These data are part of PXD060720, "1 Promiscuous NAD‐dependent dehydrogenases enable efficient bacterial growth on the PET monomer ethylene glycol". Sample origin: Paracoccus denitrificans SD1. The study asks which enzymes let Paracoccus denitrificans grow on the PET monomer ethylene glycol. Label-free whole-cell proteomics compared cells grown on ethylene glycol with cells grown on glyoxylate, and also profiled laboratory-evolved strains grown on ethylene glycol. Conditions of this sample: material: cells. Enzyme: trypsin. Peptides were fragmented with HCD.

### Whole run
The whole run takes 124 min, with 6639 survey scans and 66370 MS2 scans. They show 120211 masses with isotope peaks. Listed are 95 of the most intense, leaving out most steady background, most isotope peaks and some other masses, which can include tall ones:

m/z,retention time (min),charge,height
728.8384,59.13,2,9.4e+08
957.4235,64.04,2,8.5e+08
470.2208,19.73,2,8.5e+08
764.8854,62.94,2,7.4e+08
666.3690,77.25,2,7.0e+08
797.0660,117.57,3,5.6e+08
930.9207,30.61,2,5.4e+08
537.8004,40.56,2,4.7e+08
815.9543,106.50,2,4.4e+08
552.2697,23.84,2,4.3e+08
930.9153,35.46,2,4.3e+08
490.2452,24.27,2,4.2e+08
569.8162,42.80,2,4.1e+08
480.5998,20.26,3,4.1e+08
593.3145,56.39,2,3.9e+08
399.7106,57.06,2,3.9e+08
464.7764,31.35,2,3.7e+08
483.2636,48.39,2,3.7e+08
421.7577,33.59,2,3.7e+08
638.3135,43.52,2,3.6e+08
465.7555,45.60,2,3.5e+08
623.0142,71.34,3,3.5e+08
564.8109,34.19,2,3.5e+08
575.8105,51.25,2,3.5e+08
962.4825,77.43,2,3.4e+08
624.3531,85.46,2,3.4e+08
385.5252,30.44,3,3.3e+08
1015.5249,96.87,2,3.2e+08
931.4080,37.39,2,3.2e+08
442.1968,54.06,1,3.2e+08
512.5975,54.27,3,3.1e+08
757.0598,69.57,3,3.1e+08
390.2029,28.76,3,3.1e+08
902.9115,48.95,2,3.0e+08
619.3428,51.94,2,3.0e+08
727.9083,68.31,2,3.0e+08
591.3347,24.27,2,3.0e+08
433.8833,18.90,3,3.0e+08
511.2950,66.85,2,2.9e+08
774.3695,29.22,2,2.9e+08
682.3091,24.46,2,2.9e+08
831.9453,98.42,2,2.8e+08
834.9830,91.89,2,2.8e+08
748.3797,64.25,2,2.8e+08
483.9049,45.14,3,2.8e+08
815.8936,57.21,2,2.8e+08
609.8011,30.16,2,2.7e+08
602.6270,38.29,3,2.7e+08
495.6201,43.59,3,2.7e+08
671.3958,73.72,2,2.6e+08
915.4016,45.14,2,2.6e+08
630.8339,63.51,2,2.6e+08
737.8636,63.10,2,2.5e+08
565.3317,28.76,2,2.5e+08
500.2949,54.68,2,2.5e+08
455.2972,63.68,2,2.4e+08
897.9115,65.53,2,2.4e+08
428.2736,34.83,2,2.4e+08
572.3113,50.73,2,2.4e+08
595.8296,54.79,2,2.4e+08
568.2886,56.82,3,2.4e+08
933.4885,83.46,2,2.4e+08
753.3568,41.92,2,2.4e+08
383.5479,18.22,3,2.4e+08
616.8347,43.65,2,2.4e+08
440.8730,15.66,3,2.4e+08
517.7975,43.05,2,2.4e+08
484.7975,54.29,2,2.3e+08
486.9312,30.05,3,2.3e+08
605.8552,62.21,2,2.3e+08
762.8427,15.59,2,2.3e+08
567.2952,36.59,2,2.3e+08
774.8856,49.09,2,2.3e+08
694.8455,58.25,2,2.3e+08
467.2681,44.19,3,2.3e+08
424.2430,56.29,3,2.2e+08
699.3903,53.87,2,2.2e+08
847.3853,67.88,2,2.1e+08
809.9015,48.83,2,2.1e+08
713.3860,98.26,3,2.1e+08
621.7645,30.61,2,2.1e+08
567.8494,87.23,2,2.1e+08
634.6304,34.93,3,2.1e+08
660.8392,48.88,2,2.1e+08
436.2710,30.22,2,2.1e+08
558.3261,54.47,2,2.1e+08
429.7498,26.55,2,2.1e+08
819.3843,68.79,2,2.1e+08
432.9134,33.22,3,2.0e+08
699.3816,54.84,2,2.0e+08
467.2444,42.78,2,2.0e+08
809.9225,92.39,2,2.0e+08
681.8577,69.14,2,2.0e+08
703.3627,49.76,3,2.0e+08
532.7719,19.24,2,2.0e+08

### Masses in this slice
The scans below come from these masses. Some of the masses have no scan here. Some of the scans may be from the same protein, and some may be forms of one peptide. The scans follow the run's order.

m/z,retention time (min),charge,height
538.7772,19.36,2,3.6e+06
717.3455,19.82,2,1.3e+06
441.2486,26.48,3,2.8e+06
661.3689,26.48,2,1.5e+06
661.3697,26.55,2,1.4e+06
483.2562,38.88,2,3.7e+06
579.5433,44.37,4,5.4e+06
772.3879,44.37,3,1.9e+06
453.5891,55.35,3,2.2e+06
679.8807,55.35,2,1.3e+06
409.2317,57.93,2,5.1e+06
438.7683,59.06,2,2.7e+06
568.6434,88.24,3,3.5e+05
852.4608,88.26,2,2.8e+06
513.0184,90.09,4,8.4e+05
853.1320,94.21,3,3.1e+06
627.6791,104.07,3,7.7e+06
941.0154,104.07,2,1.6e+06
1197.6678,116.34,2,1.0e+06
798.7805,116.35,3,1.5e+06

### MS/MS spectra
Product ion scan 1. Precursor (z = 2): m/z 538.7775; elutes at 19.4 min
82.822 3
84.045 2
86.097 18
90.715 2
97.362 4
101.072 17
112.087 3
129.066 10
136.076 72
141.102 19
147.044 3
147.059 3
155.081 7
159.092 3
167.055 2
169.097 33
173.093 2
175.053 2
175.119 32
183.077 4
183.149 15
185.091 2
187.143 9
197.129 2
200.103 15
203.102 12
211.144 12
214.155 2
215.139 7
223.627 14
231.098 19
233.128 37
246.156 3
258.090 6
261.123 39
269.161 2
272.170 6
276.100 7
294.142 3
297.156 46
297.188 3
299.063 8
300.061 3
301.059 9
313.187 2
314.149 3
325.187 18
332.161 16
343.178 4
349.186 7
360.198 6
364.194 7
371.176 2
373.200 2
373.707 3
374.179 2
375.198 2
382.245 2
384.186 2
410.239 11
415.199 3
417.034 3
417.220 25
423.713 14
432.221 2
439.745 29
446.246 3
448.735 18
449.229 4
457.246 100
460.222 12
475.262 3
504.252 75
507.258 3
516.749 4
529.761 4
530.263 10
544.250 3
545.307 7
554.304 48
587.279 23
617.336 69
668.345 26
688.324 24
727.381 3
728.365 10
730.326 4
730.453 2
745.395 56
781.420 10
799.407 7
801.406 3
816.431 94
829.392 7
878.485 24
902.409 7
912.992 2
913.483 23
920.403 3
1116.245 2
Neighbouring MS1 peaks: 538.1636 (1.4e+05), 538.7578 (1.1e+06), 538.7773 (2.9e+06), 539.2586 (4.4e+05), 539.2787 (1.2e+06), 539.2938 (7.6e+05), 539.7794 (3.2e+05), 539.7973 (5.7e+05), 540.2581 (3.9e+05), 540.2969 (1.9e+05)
Interpretation: YPAQLSGGQR
Est. probability: 99%
Runners-up: none in contention
Identified fragments: 84.045 [imm(Q-NH3)], 86.097 [imm(L/I)], 101.072 [imm(Q)], 112.087 [imm(R-NH3)], 136.076 [imm(Y)], 141.102 [PA-CO internal], 169.097 [PA internal], 175.119 [y1], 200.103 [AQ internal], 233.128 [a2], 261.123 [b2], 297.156 [PAQ internal], 313.187 [AQL internal], 314.149 [b3-H2O], 332.161 [b3], 360.198 [y3], 364.194 [y7-H2O++], 373.200 [y7++], 410.239 [PAQL internal], 417.220 [y4], 432.221 [a4], 448.735 [y9-NH3++], 457.246 [y9++], 460.222 [b4], 504.252 [y5], 530.263 [prec-NH3++], 617.336 [y6], 727.381 [y7-H2O], 728.365 [y7-NH3], 745.395 [y7], 799.407 [y8-NH3], 816.431 [y8], 913.483 [y9]

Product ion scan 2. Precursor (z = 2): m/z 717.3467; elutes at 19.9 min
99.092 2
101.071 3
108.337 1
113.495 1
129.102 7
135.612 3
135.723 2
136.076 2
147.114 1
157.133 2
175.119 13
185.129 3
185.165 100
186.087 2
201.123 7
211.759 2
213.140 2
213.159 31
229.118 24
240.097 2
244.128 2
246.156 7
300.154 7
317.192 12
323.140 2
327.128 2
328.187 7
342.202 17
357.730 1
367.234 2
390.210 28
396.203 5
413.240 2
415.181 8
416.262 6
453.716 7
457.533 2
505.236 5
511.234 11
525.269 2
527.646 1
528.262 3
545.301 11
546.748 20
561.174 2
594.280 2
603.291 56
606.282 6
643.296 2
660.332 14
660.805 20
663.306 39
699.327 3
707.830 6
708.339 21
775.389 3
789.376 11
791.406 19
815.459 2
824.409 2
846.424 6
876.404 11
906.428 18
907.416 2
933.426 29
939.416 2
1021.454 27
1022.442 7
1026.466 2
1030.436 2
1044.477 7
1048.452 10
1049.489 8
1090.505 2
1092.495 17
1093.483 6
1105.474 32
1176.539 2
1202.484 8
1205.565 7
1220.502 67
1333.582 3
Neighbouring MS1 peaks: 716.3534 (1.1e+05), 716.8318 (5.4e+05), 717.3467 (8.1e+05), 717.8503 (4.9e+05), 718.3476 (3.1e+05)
Interpretation: LDLADDKGTDGTGR
Est. probability: 99%
Runners-up: none in contention
Identified fragments: 157.133 [LA-CO internal], 175.119 [y1], 185.129 [LA internal], 201.123 [a2], 229.118 [b2], 244.128 [DK internal], 300.154 [DLA internal], 342.202 [b3], 390.210 [y4], 396.203 [y8++], 413.240 [b4], 415.181 [DLAD internal], 453.716 [y9++], 505.236 [y5], 511.234 [y10++], 528.262 [b5], 546.748 [y11++], 594.280 [y12-H2O++], 603.291 [y12++], 606.282 [y6], 643.296 [b6], 660.805 [y13++], 663.306 [y7], 708.339 [prec-H2O++], 791.406 [y8], 906.428 [y9], 1021.454 [y10], 1026.466 [b10-H2O], 1044.477 [b10], 1092.495 [y11], 1205.565 [y12]

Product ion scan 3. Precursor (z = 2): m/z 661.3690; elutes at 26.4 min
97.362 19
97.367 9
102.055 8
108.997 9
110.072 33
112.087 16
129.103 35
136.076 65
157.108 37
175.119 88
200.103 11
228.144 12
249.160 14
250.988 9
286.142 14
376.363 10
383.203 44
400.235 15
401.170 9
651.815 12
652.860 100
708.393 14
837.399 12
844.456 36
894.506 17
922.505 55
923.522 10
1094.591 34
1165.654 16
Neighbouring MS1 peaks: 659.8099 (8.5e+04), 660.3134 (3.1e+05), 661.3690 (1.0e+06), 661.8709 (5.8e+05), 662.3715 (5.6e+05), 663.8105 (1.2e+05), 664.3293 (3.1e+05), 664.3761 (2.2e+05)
Interpretation: RAPEAQGLVPGAR
Est. probability: 90%
Runners-up: none in contention
Identified fragments: 102.055 [imm(E)], 112.087 [imm(R-NH3)], 157.108 [y1-H2O], 175.119 [y1], 200.103 [AQ internal], 228.144 [b2], 383.203 [y4-NH3], 400.235 [y4], 652.860 [prec-NH3++], 922.505 [b9], 1094.591 [y11], 1165.654 [y12]

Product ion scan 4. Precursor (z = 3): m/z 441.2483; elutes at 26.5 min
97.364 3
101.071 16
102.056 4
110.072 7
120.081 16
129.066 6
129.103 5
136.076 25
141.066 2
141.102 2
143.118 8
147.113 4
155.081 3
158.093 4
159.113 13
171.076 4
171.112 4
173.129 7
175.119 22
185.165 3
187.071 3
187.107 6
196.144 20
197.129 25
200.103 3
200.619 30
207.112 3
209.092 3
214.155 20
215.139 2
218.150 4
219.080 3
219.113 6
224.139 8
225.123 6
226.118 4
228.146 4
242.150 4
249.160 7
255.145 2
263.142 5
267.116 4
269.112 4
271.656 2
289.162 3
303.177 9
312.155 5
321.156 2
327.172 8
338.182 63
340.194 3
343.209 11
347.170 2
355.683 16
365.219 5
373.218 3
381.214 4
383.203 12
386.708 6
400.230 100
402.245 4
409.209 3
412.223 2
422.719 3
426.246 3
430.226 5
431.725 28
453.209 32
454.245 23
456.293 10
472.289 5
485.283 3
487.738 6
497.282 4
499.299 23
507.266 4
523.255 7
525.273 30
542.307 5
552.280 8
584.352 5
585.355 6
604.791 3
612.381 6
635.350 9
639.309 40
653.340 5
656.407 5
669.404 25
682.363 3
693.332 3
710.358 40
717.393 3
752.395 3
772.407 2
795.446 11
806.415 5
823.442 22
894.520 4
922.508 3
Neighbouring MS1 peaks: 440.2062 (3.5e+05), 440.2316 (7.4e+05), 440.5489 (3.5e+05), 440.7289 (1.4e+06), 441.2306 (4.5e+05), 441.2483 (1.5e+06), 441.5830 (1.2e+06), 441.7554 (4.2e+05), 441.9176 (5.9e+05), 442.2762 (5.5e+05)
Same neutral mass as scan 3, at another charge and at about the same time. The peaks in common include scan 3's b2, b9, y1 and y4.
Interpretation: RAPEAQGLVPGAR
Est. probability: 99%
Runners-up: none in contention
Identified fragments: 101.071 [imm(Q)], 102.056 [imm(E)], 129.066 [GA internal], 143.118 [GL-CO internal], 155.081 [PG internal], 158.093 [y1-NH3], 171.112 [GL internal], 175.119 [y1], 197.129 [VP internal], 200.103 [AQ internal], 200.619 [y4++], 219.113 [b4-NH3++], 226.118 [PGA internal], 228.146 [b2], 263.142 [b5++], 303.177 [y3], 327.172 [b6++], 347.170 [b7-NH3++], 355.683 [b7++], 383.203 [y4-NH3], 400.230 [y4], 412.223 [b8++], 426.246 [a4], 454.245 [b4], 497.282 [a5], 499.299 [y5], 507.266 [b5-H2O], 525.273 [b5], 612.381 [y6], 653.340 [b6], 669.404 [y7], 682.363 [a7], 693.332 [b7-NH3], 710.358 [b7], 795.446 [a8], 806.415 [b8-NH3], 823.442 [b8], 894.520 [a9], 922.508 [b9]
Further peaks fit a co-eluting peptide: QLSVDYR, charge 2, m/z 440.73; its peaks: 242.150 [b2], 338.182 [y2], 453.209 [y3], 552.280 [y4], 639.309 [y5], 752.395 [y6]

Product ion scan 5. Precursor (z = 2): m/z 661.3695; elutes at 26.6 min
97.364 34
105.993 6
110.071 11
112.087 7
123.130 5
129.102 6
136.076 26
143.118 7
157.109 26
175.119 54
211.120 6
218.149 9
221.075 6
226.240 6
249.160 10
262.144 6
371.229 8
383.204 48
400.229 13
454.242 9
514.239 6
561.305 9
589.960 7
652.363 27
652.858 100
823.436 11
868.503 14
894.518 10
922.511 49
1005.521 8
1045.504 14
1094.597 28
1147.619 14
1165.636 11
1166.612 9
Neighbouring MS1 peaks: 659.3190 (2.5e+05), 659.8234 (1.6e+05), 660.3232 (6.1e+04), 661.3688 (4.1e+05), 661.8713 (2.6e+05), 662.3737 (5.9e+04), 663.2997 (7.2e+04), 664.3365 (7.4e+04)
The same precursor as scan 3 and at about the same time. The peaks in common include that scan's b9, y1, y4, y11 and y12.
Interpretation: RAPEAQGLVPGAR
Est. probability: 99%
Runners-up: none in contention
Identified fragments: 112.087 [imm(R-NH3)], 157.109 [y1-H2O], 175.119 [y1], 211.120 [b2-NH3], 383.204 [y4-NH3], 400.229 [y4], 454.242 [b4], 652.363 [prec-H2O++], 652.858 [prec-NH3++], 823.436 [b8], 868.503 [y9], 894.518 [a9], 922.511 [b9], 1094.597 [y11], 1147.619 [b12], 1165.636 [y12]

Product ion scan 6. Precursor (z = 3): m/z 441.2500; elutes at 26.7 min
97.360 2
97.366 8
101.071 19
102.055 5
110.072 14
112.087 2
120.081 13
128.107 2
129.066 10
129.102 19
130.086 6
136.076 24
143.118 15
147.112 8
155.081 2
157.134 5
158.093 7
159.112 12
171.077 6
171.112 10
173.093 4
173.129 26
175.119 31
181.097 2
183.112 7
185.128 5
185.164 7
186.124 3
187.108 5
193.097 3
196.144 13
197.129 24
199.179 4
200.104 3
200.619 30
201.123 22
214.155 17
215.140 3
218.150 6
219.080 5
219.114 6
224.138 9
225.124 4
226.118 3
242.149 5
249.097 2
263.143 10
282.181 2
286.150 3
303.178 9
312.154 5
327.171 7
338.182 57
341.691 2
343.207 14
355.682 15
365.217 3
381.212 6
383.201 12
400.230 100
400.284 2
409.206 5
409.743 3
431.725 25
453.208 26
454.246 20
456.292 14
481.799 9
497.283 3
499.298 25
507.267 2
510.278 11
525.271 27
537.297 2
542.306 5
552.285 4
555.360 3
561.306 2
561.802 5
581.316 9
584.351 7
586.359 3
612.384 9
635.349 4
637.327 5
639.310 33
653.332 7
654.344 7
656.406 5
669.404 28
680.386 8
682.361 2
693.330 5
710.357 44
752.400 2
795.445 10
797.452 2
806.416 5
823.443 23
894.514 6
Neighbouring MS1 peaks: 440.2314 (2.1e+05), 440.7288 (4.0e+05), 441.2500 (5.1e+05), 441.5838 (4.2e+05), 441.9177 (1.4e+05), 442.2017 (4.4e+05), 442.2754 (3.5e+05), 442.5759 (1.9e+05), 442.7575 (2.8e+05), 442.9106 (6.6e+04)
Same neutral mass as scan 5, in a different charge state and at about the same time. Recurring here: that scan's b8, y1 and y4.
Interpretation: RAPEAQGLVPGAR
Est. probability: 99%
Runners-up: none in contention
Identified fragments: 101.071 [imm(Q)], 102.055 [imm(E)], 112.087 [imm(R-NH3)], 158.093 [y1-NH3], 175.119 [y1], 200.619 [y4++], 226.118 [PGA internal], 263.143 [b5++], 286.150 [y3-NH3], 303.178 [y3], 327.171 [b6++], 355.682 [b7++], 383.201 [y4-NH3], 400.230 [y4], 499.298 [y5], 507.267 [b5-H2O], 612.384 [y6], 653.332 [b6], 669.404 [y7], 682.361 [a7], 693.330 [b7-NH3], 710.357 [b7], 795.445 [a8], 806.416 [b8-NH3], 823.443 [b8]

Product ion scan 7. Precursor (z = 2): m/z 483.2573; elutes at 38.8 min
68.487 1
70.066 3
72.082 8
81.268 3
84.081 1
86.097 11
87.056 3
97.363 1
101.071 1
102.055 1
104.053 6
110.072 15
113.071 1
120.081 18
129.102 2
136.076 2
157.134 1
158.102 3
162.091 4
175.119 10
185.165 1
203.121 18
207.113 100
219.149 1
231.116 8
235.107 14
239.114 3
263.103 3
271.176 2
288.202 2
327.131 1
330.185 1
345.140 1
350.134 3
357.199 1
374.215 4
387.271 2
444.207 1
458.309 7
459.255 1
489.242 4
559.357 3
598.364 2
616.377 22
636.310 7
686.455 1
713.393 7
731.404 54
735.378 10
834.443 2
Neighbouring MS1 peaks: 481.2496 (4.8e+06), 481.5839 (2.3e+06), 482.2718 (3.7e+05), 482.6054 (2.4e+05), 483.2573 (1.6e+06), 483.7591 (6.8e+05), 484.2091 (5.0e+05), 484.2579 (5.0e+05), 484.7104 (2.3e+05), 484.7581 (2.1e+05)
Interpretation: SFDGTAVLR
Est. probability: 99%
Runners-up: none in contention
Identified fragments: 72.082 [imm(V)], 86.097 [imm(L/I)], 120.081 [imm(F)], 175.119 [y1], 207.113 [a2], 235.107 [b2], 263.103 [FD internal], 271.176 [y2-NH3], 288.202 [y2], 345.140 [DGTA internal], 350.134 [b3], 357.199 [y7-H2O++], 387.271 [y3], 458.309 [y4], 559.357 [y5], 598.364 [y6-H2O], 616.377 [y6], 713.393 [y7-H2O], 731.404 [y7]
Further peaks fit a co-eluting peptide: MVVFDGAAR, charge 2, m/z 483.25; its peaks: 231.116 [b2], 330.185 [b3], 374.215 [y4], 489.242 [y5], 636.310 [y6], 735.378 [y7], 834.443 [y8]

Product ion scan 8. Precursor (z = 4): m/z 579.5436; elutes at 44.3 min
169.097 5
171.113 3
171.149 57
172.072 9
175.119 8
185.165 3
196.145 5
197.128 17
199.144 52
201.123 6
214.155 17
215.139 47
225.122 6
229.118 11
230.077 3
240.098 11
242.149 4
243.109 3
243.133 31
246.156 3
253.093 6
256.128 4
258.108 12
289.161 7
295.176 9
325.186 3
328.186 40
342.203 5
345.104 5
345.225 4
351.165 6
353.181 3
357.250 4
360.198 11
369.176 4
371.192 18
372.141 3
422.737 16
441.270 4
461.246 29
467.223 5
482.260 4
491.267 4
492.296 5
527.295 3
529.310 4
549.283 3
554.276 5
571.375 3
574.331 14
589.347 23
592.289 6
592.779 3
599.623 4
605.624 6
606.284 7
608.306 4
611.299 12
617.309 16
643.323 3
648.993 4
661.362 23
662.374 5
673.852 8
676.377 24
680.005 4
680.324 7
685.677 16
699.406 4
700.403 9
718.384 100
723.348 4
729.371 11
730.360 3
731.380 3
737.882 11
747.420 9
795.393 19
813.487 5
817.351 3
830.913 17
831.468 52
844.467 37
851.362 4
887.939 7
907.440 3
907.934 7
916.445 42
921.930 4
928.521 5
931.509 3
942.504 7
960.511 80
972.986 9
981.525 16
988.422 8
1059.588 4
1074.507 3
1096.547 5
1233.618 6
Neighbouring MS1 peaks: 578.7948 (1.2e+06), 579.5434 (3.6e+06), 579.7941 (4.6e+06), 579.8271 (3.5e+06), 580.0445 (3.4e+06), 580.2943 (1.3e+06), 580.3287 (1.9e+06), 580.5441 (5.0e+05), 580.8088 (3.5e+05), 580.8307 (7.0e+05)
Interpretation: IEQIGNADQIHDHPASPFVAR
Est. probability: 99%
Runners-up: none in contention
Identified fragments: 175.119 [y1], 215.139 [a2], 225.122 [b2-H2O], 243.109 [GNA internal], 243.133 [b2], 246.156 [y2], 256.128 [PAS internal], 295.176 [y5++], 345.225 [y3], 353.181 [b3-H2O], 371.192 [b3], 422.737 [y8++], 482.260 [y9-H2O++], 491.267 [y9++], 492.296 [y4], 554.276 [y15+++], 589.347 [y5], 592.289 [y16+++], 608.306 [y11-H2O++], 611.299 [y17+++], 617.309 [y11++], 648.993 [y18+++], 673.852 [y12++], 676.377 [y6], 729.371 [y13-NH3++], 737.882 [y13++], 747.420 [y7], 795.393 [y14++], 830.913 [y15++], 844.467 [y8], 887.939 [y16++], 907.440 [y17-H2O++], 907.934 [y17-NH3++], 916.445 [y17++], 972.986 [y18++], 981.525 [y9], 1096.547 [y10], 1233.618 [y11]
Further peaks fit a co-eluting peptide: VVELGSITAGGR, charge 2, m/z 579.83; its peaks: 199.144 [b2], 289.161 [y3], 328.186 [b3], 360.198 [y4], 441.270 [b4], 461.246 [y5], 574.331 [y6], 661.362 [y7], 718.384 [y8], 831.468 [y9], 960.511 [y10]

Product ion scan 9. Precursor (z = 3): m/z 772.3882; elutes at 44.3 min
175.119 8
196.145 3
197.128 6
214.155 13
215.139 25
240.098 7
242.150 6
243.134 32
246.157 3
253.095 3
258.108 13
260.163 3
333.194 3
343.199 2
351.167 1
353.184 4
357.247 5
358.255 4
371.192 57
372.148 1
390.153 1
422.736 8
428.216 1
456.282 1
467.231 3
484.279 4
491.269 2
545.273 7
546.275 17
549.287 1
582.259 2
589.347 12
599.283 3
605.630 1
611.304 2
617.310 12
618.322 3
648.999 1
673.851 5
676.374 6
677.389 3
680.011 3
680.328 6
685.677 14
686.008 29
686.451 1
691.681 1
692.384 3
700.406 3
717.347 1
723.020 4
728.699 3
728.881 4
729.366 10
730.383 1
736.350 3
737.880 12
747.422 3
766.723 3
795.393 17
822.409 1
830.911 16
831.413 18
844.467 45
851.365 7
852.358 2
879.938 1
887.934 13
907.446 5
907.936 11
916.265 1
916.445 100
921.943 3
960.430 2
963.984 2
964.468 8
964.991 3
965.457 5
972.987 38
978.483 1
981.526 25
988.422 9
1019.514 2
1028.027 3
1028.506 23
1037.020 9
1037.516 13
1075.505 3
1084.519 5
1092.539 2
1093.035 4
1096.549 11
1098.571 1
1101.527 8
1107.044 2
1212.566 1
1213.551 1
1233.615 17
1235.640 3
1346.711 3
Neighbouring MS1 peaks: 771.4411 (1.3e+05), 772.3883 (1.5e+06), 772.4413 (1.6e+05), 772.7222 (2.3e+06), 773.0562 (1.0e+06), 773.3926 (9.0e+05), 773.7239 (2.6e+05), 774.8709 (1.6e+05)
Same neutral mass as scan 8, at another charge and at about the same time. The peaks in common include that scan's y11++, y12++, y13++, y14++, y15++, y16++, y17++ and y18++.
Interpretation: IEQIGNADQIHDHPASPFVAR
Est. probability: 99%
Runners-up: none in contention
Identified fragments: 175.119 [y1], 214.155 [QI-CO internal], 215.139 [a2], 240.098 [EQ-H2O internal], 242.150 [QI internal], 243.134 [b2], 246.157 [y2], 253.095 [HD internal], 258.108 [EQ internal], 343.199 [a3], 353.184 [b3-H2O], 371.192 [b3], 390.153 [HDH internal], 422.736 [y8++], 428.216 [EQIG internal], 456.282 [a4], 484.279 [b4], 491.269 [y9++], 589.347 [y5], 617.310 [y11++], 673.851 [y12++], 676.374 [y6], 691.681 [y19+++], 728.881 [y13-H2O++], 729.366 [y13-NH3++], 730.383 [y7-NH3], 736.350 [b13++], 737.880 [y13++], 747.422 [y7], 795.393 [y14++], 830.911 [y15++], 831.413 [y15++ isotope], 844.467 [y8], 887.934 [y16++], 907.446 [y17-H2O++], 907.936 [y17-NH3++], 916.445 [y17++], 963.984 [y18-H2O++], 964.468 [y18-NH3++], 972.987 [y18++], 981.526 [y9], 1028.506 [y19-NH3++], 1037.020 [y19++], 1037.516 [y19++ isotope], 1092.539 [y20-H2O++], 1093.035 [y20-NH3++], 1096.549 [y10], 1101.527 [y20++], 1233.615 [y11]

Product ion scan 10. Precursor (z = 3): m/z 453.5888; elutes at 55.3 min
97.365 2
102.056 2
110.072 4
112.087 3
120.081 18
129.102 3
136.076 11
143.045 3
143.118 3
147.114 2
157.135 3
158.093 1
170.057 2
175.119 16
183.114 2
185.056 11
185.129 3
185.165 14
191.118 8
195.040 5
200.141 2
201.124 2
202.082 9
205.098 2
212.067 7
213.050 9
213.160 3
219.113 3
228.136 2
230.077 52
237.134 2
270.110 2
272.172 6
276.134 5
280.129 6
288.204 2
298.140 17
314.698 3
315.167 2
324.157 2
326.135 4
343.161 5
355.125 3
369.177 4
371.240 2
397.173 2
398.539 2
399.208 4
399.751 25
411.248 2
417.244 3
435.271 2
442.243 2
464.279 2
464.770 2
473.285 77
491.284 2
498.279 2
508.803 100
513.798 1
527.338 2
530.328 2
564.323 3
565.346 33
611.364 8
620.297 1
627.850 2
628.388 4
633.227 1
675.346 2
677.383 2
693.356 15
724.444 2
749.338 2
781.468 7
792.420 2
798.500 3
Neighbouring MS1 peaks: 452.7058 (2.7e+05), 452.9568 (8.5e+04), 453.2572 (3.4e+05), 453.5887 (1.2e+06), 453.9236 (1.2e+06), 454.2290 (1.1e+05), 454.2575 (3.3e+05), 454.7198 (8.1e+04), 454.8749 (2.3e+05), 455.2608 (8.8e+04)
Interpretation: DNIAFGLTVRPR
Est. probability: 99%
Runners-up: none in contention
Identified fragments: 112.087 [imm(R-NH3)], 120.081 [imm(F)], 157.135 [IA-CO internal], 158.093 [y1-NH3], 175.119 [y1], 183.114 [TV-H2O internal], 185.129 [IA internal], 191.118 [AF-CO internal], 200.141 [NI-CO internal], 201.124 [TV internal], 202.082 [a2], 205.098 [FG internal], 212.067 [b2-H2O], 213.050 [b2-NH3], 219.113 [AF internal], 228.136 [NI internal], 230.077 [b2], 272.172 [y2], 276.134 [AFG internal], 314.698 [y5++], 315.167 [a3], 326.135 [b3-NH3], 343.161 [b3], 371.240 [y6++], 397.173 [b4-NH3], 399.751 [y7++], 411.248 [y3-NH3], 464.279 [y8-H2O++], 464.770 [y8-NH3++], 473.285 [y8++], 508.803 [y9++], 527.338 [y4], 565.346 [y10++], 611.364 [y5-NH3], 628.388 [y5], 724.444 [y6-NH3], 781.468 [y7-NH3], 798.500 [y7]
Further peaks fit a co-eluting peptide: RQNVLEQMWR, charge 3, m/z 453.90; its peaks: 399.208 [b3], 498.279 [b4], 620.297 [y4], 749.338 [y5]

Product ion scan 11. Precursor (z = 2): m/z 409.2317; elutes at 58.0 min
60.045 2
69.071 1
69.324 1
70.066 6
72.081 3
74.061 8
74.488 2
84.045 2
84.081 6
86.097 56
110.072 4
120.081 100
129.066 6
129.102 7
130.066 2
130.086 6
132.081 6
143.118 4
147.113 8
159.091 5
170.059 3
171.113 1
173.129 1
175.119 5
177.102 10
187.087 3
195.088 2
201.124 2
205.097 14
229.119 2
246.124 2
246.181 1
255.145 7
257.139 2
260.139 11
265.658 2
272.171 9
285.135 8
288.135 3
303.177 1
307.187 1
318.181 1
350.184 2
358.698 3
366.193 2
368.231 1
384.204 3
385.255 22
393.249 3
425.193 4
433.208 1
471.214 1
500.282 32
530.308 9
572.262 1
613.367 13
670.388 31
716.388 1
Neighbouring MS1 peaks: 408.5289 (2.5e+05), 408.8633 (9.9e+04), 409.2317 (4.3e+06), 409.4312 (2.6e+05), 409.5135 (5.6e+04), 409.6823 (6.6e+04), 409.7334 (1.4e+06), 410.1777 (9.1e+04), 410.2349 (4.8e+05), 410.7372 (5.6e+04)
Interpretation: FGIDLPR
Est. probability: 99%
Runners-up: none in contention
Identified fragments: 70.066 [imm(P)], 86.097 [imm(L/I)], 120.081 [imm(F)], 143.118 [GI-CO internal], 171.113 [GI internal], 175.119 [y1], 177.102 [a2], 187.087 [b2-H2O], 201.124 [ID-CO internal], 205.097 [b2], 229.119 [ID internal], 255.145 [y2-NH3], 272.171 [y2], 307.187 [y5++], 318.181 [b3], 368.231 [y3-NH3], 385.255 [y3], 433.208 [b4], 500.282 [y4], 613.367 [y5], 670.388 [y6]

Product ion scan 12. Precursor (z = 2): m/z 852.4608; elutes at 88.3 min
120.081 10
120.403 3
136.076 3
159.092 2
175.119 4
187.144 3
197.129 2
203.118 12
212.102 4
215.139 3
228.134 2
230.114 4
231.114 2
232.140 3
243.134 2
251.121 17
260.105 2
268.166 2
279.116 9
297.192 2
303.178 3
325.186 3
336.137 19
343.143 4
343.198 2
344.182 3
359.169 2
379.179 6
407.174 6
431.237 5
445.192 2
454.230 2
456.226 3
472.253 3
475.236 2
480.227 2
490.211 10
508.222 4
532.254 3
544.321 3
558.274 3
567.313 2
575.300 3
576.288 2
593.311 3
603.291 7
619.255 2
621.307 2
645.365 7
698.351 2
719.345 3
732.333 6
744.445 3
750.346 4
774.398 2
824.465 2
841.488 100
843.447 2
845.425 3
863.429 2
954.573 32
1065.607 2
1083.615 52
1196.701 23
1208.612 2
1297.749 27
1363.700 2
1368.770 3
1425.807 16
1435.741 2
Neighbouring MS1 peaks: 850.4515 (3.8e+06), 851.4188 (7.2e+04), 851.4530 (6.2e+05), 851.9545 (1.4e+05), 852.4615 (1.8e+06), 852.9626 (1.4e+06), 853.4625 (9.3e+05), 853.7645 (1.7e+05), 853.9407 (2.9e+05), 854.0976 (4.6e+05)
Interpretation: FMGATIELPVTLQAGR
Est. probability: 99%
Runners-up: none in contention
Identified fragments: 120.081 [imm(F)], 175.119 [y1], 187.144 [TI-CO internal], 197.129 [PV internal], 212.102 [GAT-H2O internal], 215.139 [TI internal], 230.114 [GAT internal], 232.140 [y2], 243.134 [IE internal], 251.121 [a2], 260.105 [MGA internal], 279.116 [b2], 303.178 [y3], 325.186 [TLQ-H2O internal], 336.137 [b3], 343.198 [TLQ internal], 344.182 [TIE internal], 379.179 [a4], 407.174 [b4], 431.237 [y4], 480.227 [a5], 490.211 [b5-H2O], 508.222 [b5], 544.321 [y5], 593.311 [a6], 603.291 [b6-H2O], 621.307 [b6], 645.365 [y6], 732.333 [b7-H2O], 750.346 [b7], 824.465 [y8-NH3], 841.488 [y8], 843.447 [prec-H2O++], 845.425 [b8-H2O], 863.429 [b8], 954.573 [y9], 1065.607 [y10-H2O], 1083.615 [y10], 1196.701 [y11], 1297.749 [y12], 1425.807 [y14]

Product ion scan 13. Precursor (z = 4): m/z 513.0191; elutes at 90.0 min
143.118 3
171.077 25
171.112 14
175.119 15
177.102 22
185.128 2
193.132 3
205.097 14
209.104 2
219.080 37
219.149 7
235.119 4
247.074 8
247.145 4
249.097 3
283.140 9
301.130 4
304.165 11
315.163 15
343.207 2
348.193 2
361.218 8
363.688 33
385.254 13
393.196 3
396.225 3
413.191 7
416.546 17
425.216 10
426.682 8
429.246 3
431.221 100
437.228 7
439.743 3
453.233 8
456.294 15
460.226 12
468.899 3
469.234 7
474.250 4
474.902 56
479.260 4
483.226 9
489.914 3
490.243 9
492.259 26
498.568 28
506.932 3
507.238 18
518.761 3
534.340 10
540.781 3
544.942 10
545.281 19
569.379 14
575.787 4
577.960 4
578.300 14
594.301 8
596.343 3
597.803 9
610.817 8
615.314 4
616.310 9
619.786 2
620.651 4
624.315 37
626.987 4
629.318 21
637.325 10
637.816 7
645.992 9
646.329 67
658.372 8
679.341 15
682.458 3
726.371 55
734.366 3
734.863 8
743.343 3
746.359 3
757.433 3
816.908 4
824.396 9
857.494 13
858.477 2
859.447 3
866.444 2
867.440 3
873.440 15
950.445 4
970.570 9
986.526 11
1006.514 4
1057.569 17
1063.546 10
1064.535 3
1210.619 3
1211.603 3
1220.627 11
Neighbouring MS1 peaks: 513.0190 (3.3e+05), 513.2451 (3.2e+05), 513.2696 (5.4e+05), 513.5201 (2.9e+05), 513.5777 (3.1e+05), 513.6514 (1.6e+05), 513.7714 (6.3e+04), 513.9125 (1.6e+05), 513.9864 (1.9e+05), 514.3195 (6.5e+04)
Interpretation: IGFVFQHYALFPHMSVR
Est. probability: 99%
Runners-up: none in contention
Identified fragments: 143.118 [a2], 171.112 [b2], 175.119 [y1], 304.165 [GFV internal], 315.163 [y5++], 343.207 [y3-H2O], 348.193 [YAL internal], 361.218 [y3], 363.688 [y6++], 413.191 [FQH internal], 429.246 [ALFP internal], 437.228 [y7++], 453.233 [y11+++], 474.250 [y4-H2O], 492.259 [y4], 544.942 [y13+++], 545.281 [y13+++ isotope], 577.960 [y14+++], 610.817 [y10++], 626.987 [y15+++], 629.318 [y5], 645.992 [y16+++], 679.341 [y11++], 726.371 [y6], 734.366 [y12-H2O++], 734.863 [y12-NH3++], 816.908 [y13++], 866.444 [y14++], 873.440 [y7], 986.526 [y8], 1057.569 [y9], 1063.546 [b9], 1220.627 [y10]

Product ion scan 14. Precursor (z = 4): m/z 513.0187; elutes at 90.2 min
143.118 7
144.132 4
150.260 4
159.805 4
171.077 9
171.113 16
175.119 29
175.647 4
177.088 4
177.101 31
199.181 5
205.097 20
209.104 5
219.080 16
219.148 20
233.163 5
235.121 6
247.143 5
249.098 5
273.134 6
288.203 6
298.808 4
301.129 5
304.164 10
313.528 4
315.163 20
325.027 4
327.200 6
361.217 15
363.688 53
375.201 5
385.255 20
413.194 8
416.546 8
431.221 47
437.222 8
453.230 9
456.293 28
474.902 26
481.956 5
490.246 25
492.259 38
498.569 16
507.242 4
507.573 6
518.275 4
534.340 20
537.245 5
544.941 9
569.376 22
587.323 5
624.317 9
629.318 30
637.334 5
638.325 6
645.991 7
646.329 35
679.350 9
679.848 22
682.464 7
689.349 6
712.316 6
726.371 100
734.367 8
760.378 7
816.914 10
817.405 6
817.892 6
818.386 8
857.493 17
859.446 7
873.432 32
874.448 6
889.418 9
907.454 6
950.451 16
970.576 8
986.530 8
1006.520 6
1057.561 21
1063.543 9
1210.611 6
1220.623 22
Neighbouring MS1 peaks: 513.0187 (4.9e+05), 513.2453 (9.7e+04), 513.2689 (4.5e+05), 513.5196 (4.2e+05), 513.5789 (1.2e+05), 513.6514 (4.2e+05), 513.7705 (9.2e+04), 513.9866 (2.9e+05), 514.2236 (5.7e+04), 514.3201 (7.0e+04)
Same precursor as scan 13 and at about the same time. Recurring here: scan 13's y8, y9, y10, y11++, y11+++, y13++, y13+++ and y16+++.
Interpretation: IGFVFQHYALFPHMSVR
Est. probability: 99%
Runners-up: none in contention
Identified fragments: 143.118 [a2], 171.113 [b2], 175.119 [y1], 177.101 [GF-CO internal], 205.097 [GF internal], 219.080 [MS internal], 219.148 [FV-CO internal], 235.121 [PH internal], 247.143 [FV internal], 273.134 [HY-CO internal], 301.129 [HY internal], 304.164 [GFV internal], 315.163 [y5++], 361.217 [y3], 363.688 [y6++], 375.201 [VFQ internal], 413.194 [FQH internal], 437.222 [y7++], 453.230 [y11+++], 492.259 [y4], 544.941 [y13+++], 629.318 [y5], 645.991 [y16+++], 679.350 [y11++], 726.371 [y6], 734.367 [y12-H2O++], 816.914 [y13++], 873.432 [y7], 986.530 [y8], 1057.561 [y9], 1063.543 [b9], 1220.623 [y10]

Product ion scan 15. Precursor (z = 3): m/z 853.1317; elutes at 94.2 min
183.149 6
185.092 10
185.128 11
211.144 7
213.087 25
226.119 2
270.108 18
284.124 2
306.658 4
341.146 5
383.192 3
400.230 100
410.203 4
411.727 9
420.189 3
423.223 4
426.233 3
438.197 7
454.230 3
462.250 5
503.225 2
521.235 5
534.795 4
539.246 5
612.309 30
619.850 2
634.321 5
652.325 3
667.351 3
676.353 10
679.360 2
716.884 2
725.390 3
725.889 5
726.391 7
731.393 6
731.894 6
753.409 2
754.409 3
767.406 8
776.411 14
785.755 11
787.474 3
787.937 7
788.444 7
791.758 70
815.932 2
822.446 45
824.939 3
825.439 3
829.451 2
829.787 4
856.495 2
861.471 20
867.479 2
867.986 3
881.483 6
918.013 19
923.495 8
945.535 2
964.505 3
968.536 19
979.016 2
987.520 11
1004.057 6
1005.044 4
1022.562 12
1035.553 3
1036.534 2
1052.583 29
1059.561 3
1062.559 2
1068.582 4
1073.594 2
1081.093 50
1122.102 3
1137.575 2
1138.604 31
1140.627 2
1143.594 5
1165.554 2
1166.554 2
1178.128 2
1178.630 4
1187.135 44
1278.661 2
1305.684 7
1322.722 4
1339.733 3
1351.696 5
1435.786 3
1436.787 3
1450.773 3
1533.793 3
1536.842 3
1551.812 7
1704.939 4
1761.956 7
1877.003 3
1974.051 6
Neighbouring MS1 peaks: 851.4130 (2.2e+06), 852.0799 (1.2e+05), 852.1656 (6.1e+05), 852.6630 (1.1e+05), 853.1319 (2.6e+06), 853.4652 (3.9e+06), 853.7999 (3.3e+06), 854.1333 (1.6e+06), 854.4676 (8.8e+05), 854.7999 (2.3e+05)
Interpretation: ALPDGPATLFLRPADVTPLPDPAGR
Est. probability: 99%
Runners-up: none in contention
Identified fragments: 183.149 [LP-CO internal], 185.092 [PD-CO internal], 185.128 [b2], 211.144 [LP internal], 213.087 [PD internal], 226.119 [GPA internal], 270.108 [PDG internal], 284.124 [PAD internal], 306.658 [y6++], 341.146 [DGPA internal], 383.192 [LPDG internal], 400.230 [y4], 411.727 [y8++], 423.223 [PLPD internal], 426.233 [a5], 438.197 [PDGPA internal], 454.230 [b5], 462.250 [y9++], 539.246 [PDGPAT internal], 612.309 [y6], 725.390 [y7], 731.393 [y14++], 731.894 [y14++ isotope], 787.937 [y15++], 788.444 [y15++ isotope], 791.758 [y23+++], 822.446 [y8], 829.451 [y24+++], 829.787 [y24+++ isotope], 861.471 [y16++], 918.013 [y17++], 923.495 [y9], 968.536 [y18++], 1004.057 [y19++], 1022.562 [y10], 1052.583 [y20++], 1081.093 [y21++], 1138.604 [y22++], 1178.128 [y23-H2O++], 1178.630 [y23-H2O++ isotope], 1187.135 [y23++], 1305.684 [y13]

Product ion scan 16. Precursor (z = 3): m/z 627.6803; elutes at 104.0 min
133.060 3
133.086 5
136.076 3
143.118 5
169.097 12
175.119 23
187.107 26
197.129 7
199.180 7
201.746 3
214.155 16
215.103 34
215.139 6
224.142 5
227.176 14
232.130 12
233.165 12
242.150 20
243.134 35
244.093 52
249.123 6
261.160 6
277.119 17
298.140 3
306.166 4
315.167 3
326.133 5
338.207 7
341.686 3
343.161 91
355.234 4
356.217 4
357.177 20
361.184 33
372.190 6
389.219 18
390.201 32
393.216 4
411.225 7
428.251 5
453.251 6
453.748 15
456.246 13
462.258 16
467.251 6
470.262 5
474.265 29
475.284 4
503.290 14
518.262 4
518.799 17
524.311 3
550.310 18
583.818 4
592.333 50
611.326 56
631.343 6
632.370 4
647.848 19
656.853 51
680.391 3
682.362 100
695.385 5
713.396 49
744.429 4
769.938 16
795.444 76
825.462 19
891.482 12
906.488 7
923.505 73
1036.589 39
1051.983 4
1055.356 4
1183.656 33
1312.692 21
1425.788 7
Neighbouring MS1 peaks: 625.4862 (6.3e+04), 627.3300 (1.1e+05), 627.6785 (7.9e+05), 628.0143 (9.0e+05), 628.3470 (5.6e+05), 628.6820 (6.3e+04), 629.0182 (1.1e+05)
Interpretation: VDQLLEFLQIAHLGER
Est. probability: 99%
Runners-up: none in contention
Identified fragments: 175.119 [y1], 187.107 [a2], 199.180 [LL-CO internal], 214.155 [QL-CO internal], 215.103 [b2], 215.139 [LE-CO internal], 227.176 [LL internal], 233.165 [FL-CO internal], 242.150 [QL internal], 243.134 [LE internal], 244.093 [DQ internal], 249.123 [EF-CO internal], 261.160 [FL internal], 277.119 [EF internal], 306.166 [y5++], 315.167 [a3], 326.133 [b3-NH3], 338.207 [LLE-H2O internal], 341.686 [y6++], 343.161 [b3], 355.234 [QLL internal], 356.217 [LLE internal], 357.177 [DQL internal], 361.184 [y3], 372.190 [LEF-H2O internal], 389.219 [y7-H2O++], 390.201 [LEF internal], 428.251 [a4], 453.251 [y8-H2O++], 453.748 [y8-NH3++], 456.246 [b4], 462.258 [y8++], 470.262 [DQLL internal], 474.265 [y4], 503.290 [LLEF internal], 518.262 [EFLQ internal], 518.799 [y9++], 583.818 [y10-NH3++], 592.333 [y10++], 611.326 [y5], 647.848 [y11-H2O++], 656.853 [y11++], 682.362 [y6], 695.385 [b12-H2O++], 713.396 [y12++], 769.938 [y13++], 795.444 [y7], 825.462 [y14-NH3++], 891.482 [y15++], 906.488 [y8-NH3], 923.505 [y8], 1036.589 [y9], 1183.656 [y10], 1312.692 [y11], 1425.788 [y12]

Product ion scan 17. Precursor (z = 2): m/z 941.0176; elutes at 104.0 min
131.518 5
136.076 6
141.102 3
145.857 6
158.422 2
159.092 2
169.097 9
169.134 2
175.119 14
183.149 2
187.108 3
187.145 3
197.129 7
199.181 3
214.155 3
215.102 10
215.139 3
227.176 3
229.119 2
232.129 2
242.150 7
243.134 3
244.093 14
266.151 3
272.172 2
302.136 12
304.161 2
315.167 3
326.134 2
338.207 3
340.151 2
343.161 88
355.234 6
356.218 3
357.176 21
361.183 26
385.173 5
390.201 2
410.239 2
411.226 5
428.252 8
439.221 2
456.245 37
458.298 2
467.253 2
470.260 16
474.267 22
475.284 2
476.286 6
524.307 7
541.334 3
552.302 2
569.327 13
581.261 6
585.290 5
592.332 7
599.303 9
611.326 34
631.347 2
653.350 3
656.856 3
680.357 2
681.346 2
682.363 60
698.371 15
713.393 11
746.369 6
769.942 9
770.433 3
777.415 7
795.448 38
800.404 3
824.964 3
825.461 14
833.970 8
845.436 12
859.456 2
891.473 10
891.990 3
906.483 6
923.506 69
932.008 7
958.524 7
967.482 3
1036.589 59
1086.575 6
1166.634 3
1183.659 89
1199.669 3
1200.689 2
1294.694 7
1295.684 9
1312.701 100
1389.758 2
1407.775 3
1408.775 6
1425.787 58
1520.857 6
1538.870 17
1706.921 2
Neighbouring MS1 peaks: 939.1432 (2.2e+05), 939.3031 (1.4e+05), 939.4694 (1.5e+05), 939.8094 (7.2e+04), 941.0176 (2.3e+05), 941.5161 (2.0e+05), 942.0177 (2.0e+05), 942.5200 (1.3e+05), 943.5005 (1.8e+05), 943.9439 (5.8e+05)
The same neutral mass as scan 16, in a different charge state and at about the same time. Recurring here: scan 16's y10, y10++, y11, y11++, y12, y12++, y13++ and y15++.
Interpretation: VDQLLEFLQIAHLGER
Est. probability: 99%
Runners-up: none in contention
Identified fragments: 175.119 [y1], 187.108 [a2], 199.181 [LL-CO internal], 214.155 [QL-CO internal], 215.102 [b2], 215.139 [LE-CO internal], 227.176 [LL internal], 242.150 [QL internal], 243.134 [LE internal], 244.093 [DQ internal], 304.161 [y2], 315.167 [a3], 326.134 [b3-NH3], 338.207 [LLE-H2O internal], 343.161 [b3], 355.234 [QLL internal], 356.218 [LLE internal], 357.176 [DQL internal], 361.183 [y3], 390.201 [LEF internal], 428.252 [a4], 439.221 [b4-NH3], 456.245 [b4], 470.260 [DQLL internal], 474.267 [y4], 541.334 [a5], 552.302 [b5-NH3], 569.327 [b5], 592.332 [y10++], 611.326 [y5], 656.856 [y11++], 680.357 [b6-H2O], 681.346 [b6-NH3], 682.363 [y6], 698.371 [b6], 713.393 [y12++], 769.942 [y13++], 795.448 [y7], 824.964 [y14-H2O++], 825.461 [y14-NH3++], 833.970 [y14++], 845.436 [b7], 891.473 [y15++], 906.483 [y8-NH3], 923.506 [y8], 932.008 [prec-H2O++], 958.524 [b8], 1036.589 [y9], 1086.575 [b9], 1166.634 [y10-NH3], 1183.659 [y10], 1199.669 [b10], 1294.694 [y11-H2O], 1295.684 [y11-NH3], 1312.701 [y11], 1389.758 [b12-H2O], 1407.775 [b12], 1425.787 [y12], 1520.857 [b13], 1538.870 [y13], 1706.921 [b15]

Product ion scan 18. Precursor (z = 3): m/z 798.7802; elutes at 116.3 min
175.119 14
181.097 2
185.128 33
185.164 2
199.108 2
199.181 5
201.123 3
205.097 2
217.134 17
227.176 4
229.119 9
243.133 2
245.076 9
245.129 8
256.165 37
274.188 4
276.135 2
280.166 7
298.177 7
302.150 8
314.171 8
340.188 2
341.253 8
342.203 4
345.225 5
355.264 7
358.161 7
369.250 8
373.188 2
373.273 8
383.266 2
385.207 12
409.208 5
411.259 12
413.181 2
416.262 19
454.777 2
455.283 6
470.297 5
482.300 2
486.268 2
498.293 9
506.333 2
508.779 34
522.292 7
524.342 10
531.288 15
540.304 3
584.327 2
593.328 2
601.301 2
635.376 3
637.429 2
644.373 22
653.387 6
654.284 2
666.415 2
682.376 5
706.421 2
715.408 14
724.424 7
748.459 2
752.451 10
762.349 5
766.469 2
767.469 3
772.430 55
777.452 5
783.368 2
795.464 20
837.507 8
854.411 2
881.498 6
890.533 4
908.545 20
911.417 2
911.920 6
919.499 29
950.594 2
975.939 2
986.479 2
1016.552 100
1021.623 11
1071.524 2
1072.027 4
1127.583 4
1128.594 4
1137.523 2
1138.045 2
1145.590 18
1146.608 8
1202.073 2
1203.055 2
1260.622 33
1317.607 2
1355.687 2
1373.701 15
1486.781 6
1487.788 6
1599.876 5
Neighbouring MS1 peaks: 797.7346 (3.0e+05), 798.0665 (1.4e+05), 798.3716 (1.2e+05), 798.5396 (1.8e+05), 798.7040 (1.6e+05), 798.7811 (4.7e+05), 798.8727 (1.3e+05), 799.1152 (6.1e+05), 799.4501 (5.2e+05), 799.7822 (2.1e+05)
Interpretation: ALAIEPTVLLLDEPFGALDAAVR
Est. probability: 99%
Runners-up: none in contention
Identified fragments: 175.119 [y1], 181.097 [PT-H2O internal], 185.128 [b2], 199.108 [PT internal], 199.181 [LL-CO internal], 201.123 [TV internal], 205.097 [FG internal], 217.134 [PF-CO internal], 227.176 [LL internal], 229.119 [LD internal], 243.133 [IE internal], 245.076 [DE internal], 245.129 [PF internal], 256.165 [b3], 274.188 [y2], 276.135 [FGA internal], 280.166 [PTV-H2O internal], 298.177 [PTV internal], 302.150 [PFG internal], 314.171 [AIE internal], 340.188 [IEP internal], 341.253 [a4], 342.203 [LLD internal], 345.225 [y3], 358.161 [LDE internal], 369.250 [b4], 373.188 [PFGA internal], 411.259 [PTVL internal], 416.262 [y4], 455.283 [LLLD internal], 470.297 [a5], 486.268 [PFGAL internal], 498.293 [b5], 508.779 [y10++], 524.342 [PTVLL internal], 531.288 [y5], 601.301 [PFGALD internal], 637.429 [PTVLLL internal], 644.373 [y6], 715.408 [y7], 767.469 [a8], 772.430 [y8], 777.452 [b8-H2O], 795.464 [b8], 890.533 [b9-H2O], 908.545 [b9], 919.499 [y9], 1016.552 [y10], 1021.623 [b10], 1127.583 [y11-H2O], 1128.594 [y11-H2O isotope], 1145.590 [y11], 1260.622 [y12], 1355.687 [y13-H2O], 1373.701 [y13], 1486.781 [y14], 1487.788 [y14 isotope], 1599.876 [y15]

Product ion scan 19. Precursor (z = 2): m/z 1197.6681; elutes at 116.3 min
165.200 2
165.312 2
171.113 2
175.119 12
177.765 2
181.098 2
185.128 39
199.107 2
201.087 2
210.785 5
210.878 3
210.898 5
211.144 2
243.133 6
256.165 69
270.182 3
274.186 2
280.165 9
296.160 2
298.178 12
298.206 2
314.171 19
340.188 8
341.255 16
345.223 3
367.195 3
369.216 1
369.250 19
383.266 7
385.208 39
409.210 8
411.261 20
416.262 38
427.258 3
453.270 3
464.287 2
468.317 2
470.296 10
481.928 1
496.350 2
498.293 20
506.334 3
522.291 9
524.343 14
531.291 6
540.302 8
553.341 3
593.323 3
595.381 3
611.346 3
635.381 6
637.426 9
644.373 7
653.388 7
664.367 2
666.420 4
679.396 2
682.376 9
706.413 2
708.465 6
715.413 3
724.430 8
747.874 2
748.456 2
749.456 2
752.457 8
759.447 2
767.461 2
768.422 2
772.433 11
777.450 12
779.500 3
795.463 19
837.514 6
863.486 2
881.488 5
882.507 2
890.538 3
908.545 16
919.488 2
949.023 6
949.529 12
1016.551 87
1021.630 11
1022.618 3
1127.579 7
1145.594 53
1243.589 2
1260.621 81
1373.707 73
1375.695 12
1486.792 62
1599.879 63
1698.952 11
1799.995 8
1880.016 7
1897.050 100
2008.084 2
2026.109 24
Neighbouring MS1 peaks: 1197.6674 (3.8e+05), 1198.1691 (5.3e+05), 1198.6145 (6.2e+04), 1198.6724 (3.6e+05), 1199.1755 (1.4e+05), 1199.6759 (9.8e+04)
The same neutral mass as scan 18, at another charge and at about the same time. Shared peaks include scan 18's y7, y8, y10, y11, y12, y13, y14 and y15.
Interpretation: ALAIEPTVLLLDEPFGALDAAVR
Est. probability: 99%
Runners-up: none in contention
Identified fragments: 171.113 [AV internal], 175.119 [y1], 181.098 [PT-H2O internal], 185.128 [b2], 199.107 [PT internal], 243.133 [IE internal], 256.165 [b3], 274.186 [y2], 280.165 [PTV-H2O internal], 296.160 [AIE-H2O internal], 298.178 [PTV internal], 314.171 [AIE internal], 340.188 [IEP internal], 341.255 [a4], 345.223 [y3], 369.250 [b4], 411.261 [PTVL internal], 416.262 [y4], 427.258 [LAIE internal], 470.296 [a5], 498.293 [b5], 524.343 [PTVLL internal], 531.291 [y5], 637.426 [PTVLLL internal], 644.373 [y6], 715.413 [y7], 772.433 [y8], 777.450 [b8-H2O], 795.463 [b8], 890.538 [b9-H2O], 908.545 [b9], 949.023 [y18++], 949.529 [y18++ isotope], 1016.551 [y10], 1021.630 [b10], 1127.579 [y11-H2O], 1145.594 [y11], 1243.589 [y12-NH3], 1260.621 [y12], 1373.707 [y13], 1486.792 [y14], 1599.879 [y15], 1698.952 [y16], 1799.995 [y17], 1880.016 [y18-NH3], 1897.050 [y18], 2008.084 [y19-H2O]

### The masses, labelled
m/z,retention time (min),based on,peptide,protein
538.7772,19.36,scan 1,YPAQLSGGQR,"Sulfate ABC transporter, ATPase subunit (A1B300)"
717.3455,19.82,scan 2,LDLADDKGTDGTGR,"Sulfate ABC transporter, ATPase subunit (A1B300)"
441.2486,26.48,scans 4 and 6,RAPEAQGLVPGAR,"Sulfate ABC transporter, ATPase subunit (A1B300)"
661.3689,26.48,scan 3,RAPEAQGLVPGAR,"Sulfate ABC transporter, ATPase subunit (A1B300)"
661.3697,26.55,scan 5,RAPEAQGLVPGAR,"Sulfate ABC transporter, ATPase subunit (A1B300)"
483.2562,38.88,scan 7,SFDGTAVLR,"Sulfate ABC transporter, ATPase subunit (A1B300)"
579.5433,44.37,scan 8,IEQIGNADQIHDHPASPFVAR,"Sulfate ABC transporter, ATPase subunit (A1B300)"
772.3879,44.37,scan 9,IEQIGNADQIHDHPASPFVAR,"Sulfate ABC transporter, ATPase subunit (A1B300)"
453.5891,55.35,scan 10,DNIAFGLTVRPR,"Sulfate ABC transporter, ATPase subunit (A1B300)"
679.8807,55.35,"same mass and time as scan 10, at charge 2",DNIAFGLTVRPR,"Sulfate ABC transporter, ATPase subunit (A1B300)"
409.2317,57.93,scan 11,FGIDLPR,"Sulfate ABC transporter, ATPase subunit (A1B300)"
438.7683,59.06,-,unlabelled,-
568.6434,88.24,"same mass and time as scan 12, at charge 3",FMGATIELPVTLQAGR,"Sulfate ABC transporter, ATPase subunit (A1B300)"
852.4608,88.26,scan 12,FMGATIELPVTLQAGR,"Sulfate ABC transporter, ATPase subunit (A1B300)"
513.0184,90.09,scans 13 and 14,IGFVFQHYALFPHMSVR,"Sulfate ABC transporter, ATPase subunit (A1B300)"
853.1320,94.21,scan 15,ALPDGPATLFLRPADVTPLPDPAGR,"Sulfate ABC transporter, ATPase subunit (A1B300)"
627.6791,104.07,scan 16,VDQLLEFLQIAHLGER,"Sulfate ABC transporter, ATPase subunit (A1B300)"
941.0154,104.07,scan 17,VDQLLEFLQIAHLGER,"Sulfate ABC transporter, ATPase subunit (A1B300)"
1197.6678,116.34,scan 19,ALAIEPTVLLLDEPFGALDAAVR,"Sulfate ABC transporter, ATPase subunit (A1B300)"
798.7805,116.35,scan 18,ALAIEPTVLLLDEPFGALDAAVR,"Sulfate ABC transporter, ATPase subunit (A1B300)"

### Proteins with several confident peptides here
- Scans 1, 2, 3, 4, 5, 6, 7, 8, 9, 10, 11, 12, 13, 14, 15, 16, 17, 18 and 19: 12 peptides of Sulfate ABC transporter, ATPase subunit (Pden_1797, A1B300). These scans cover residues 11-19, 76-104, 117-142, 150-172, 215-251, 266-290 and 305-338 of its 371 residues.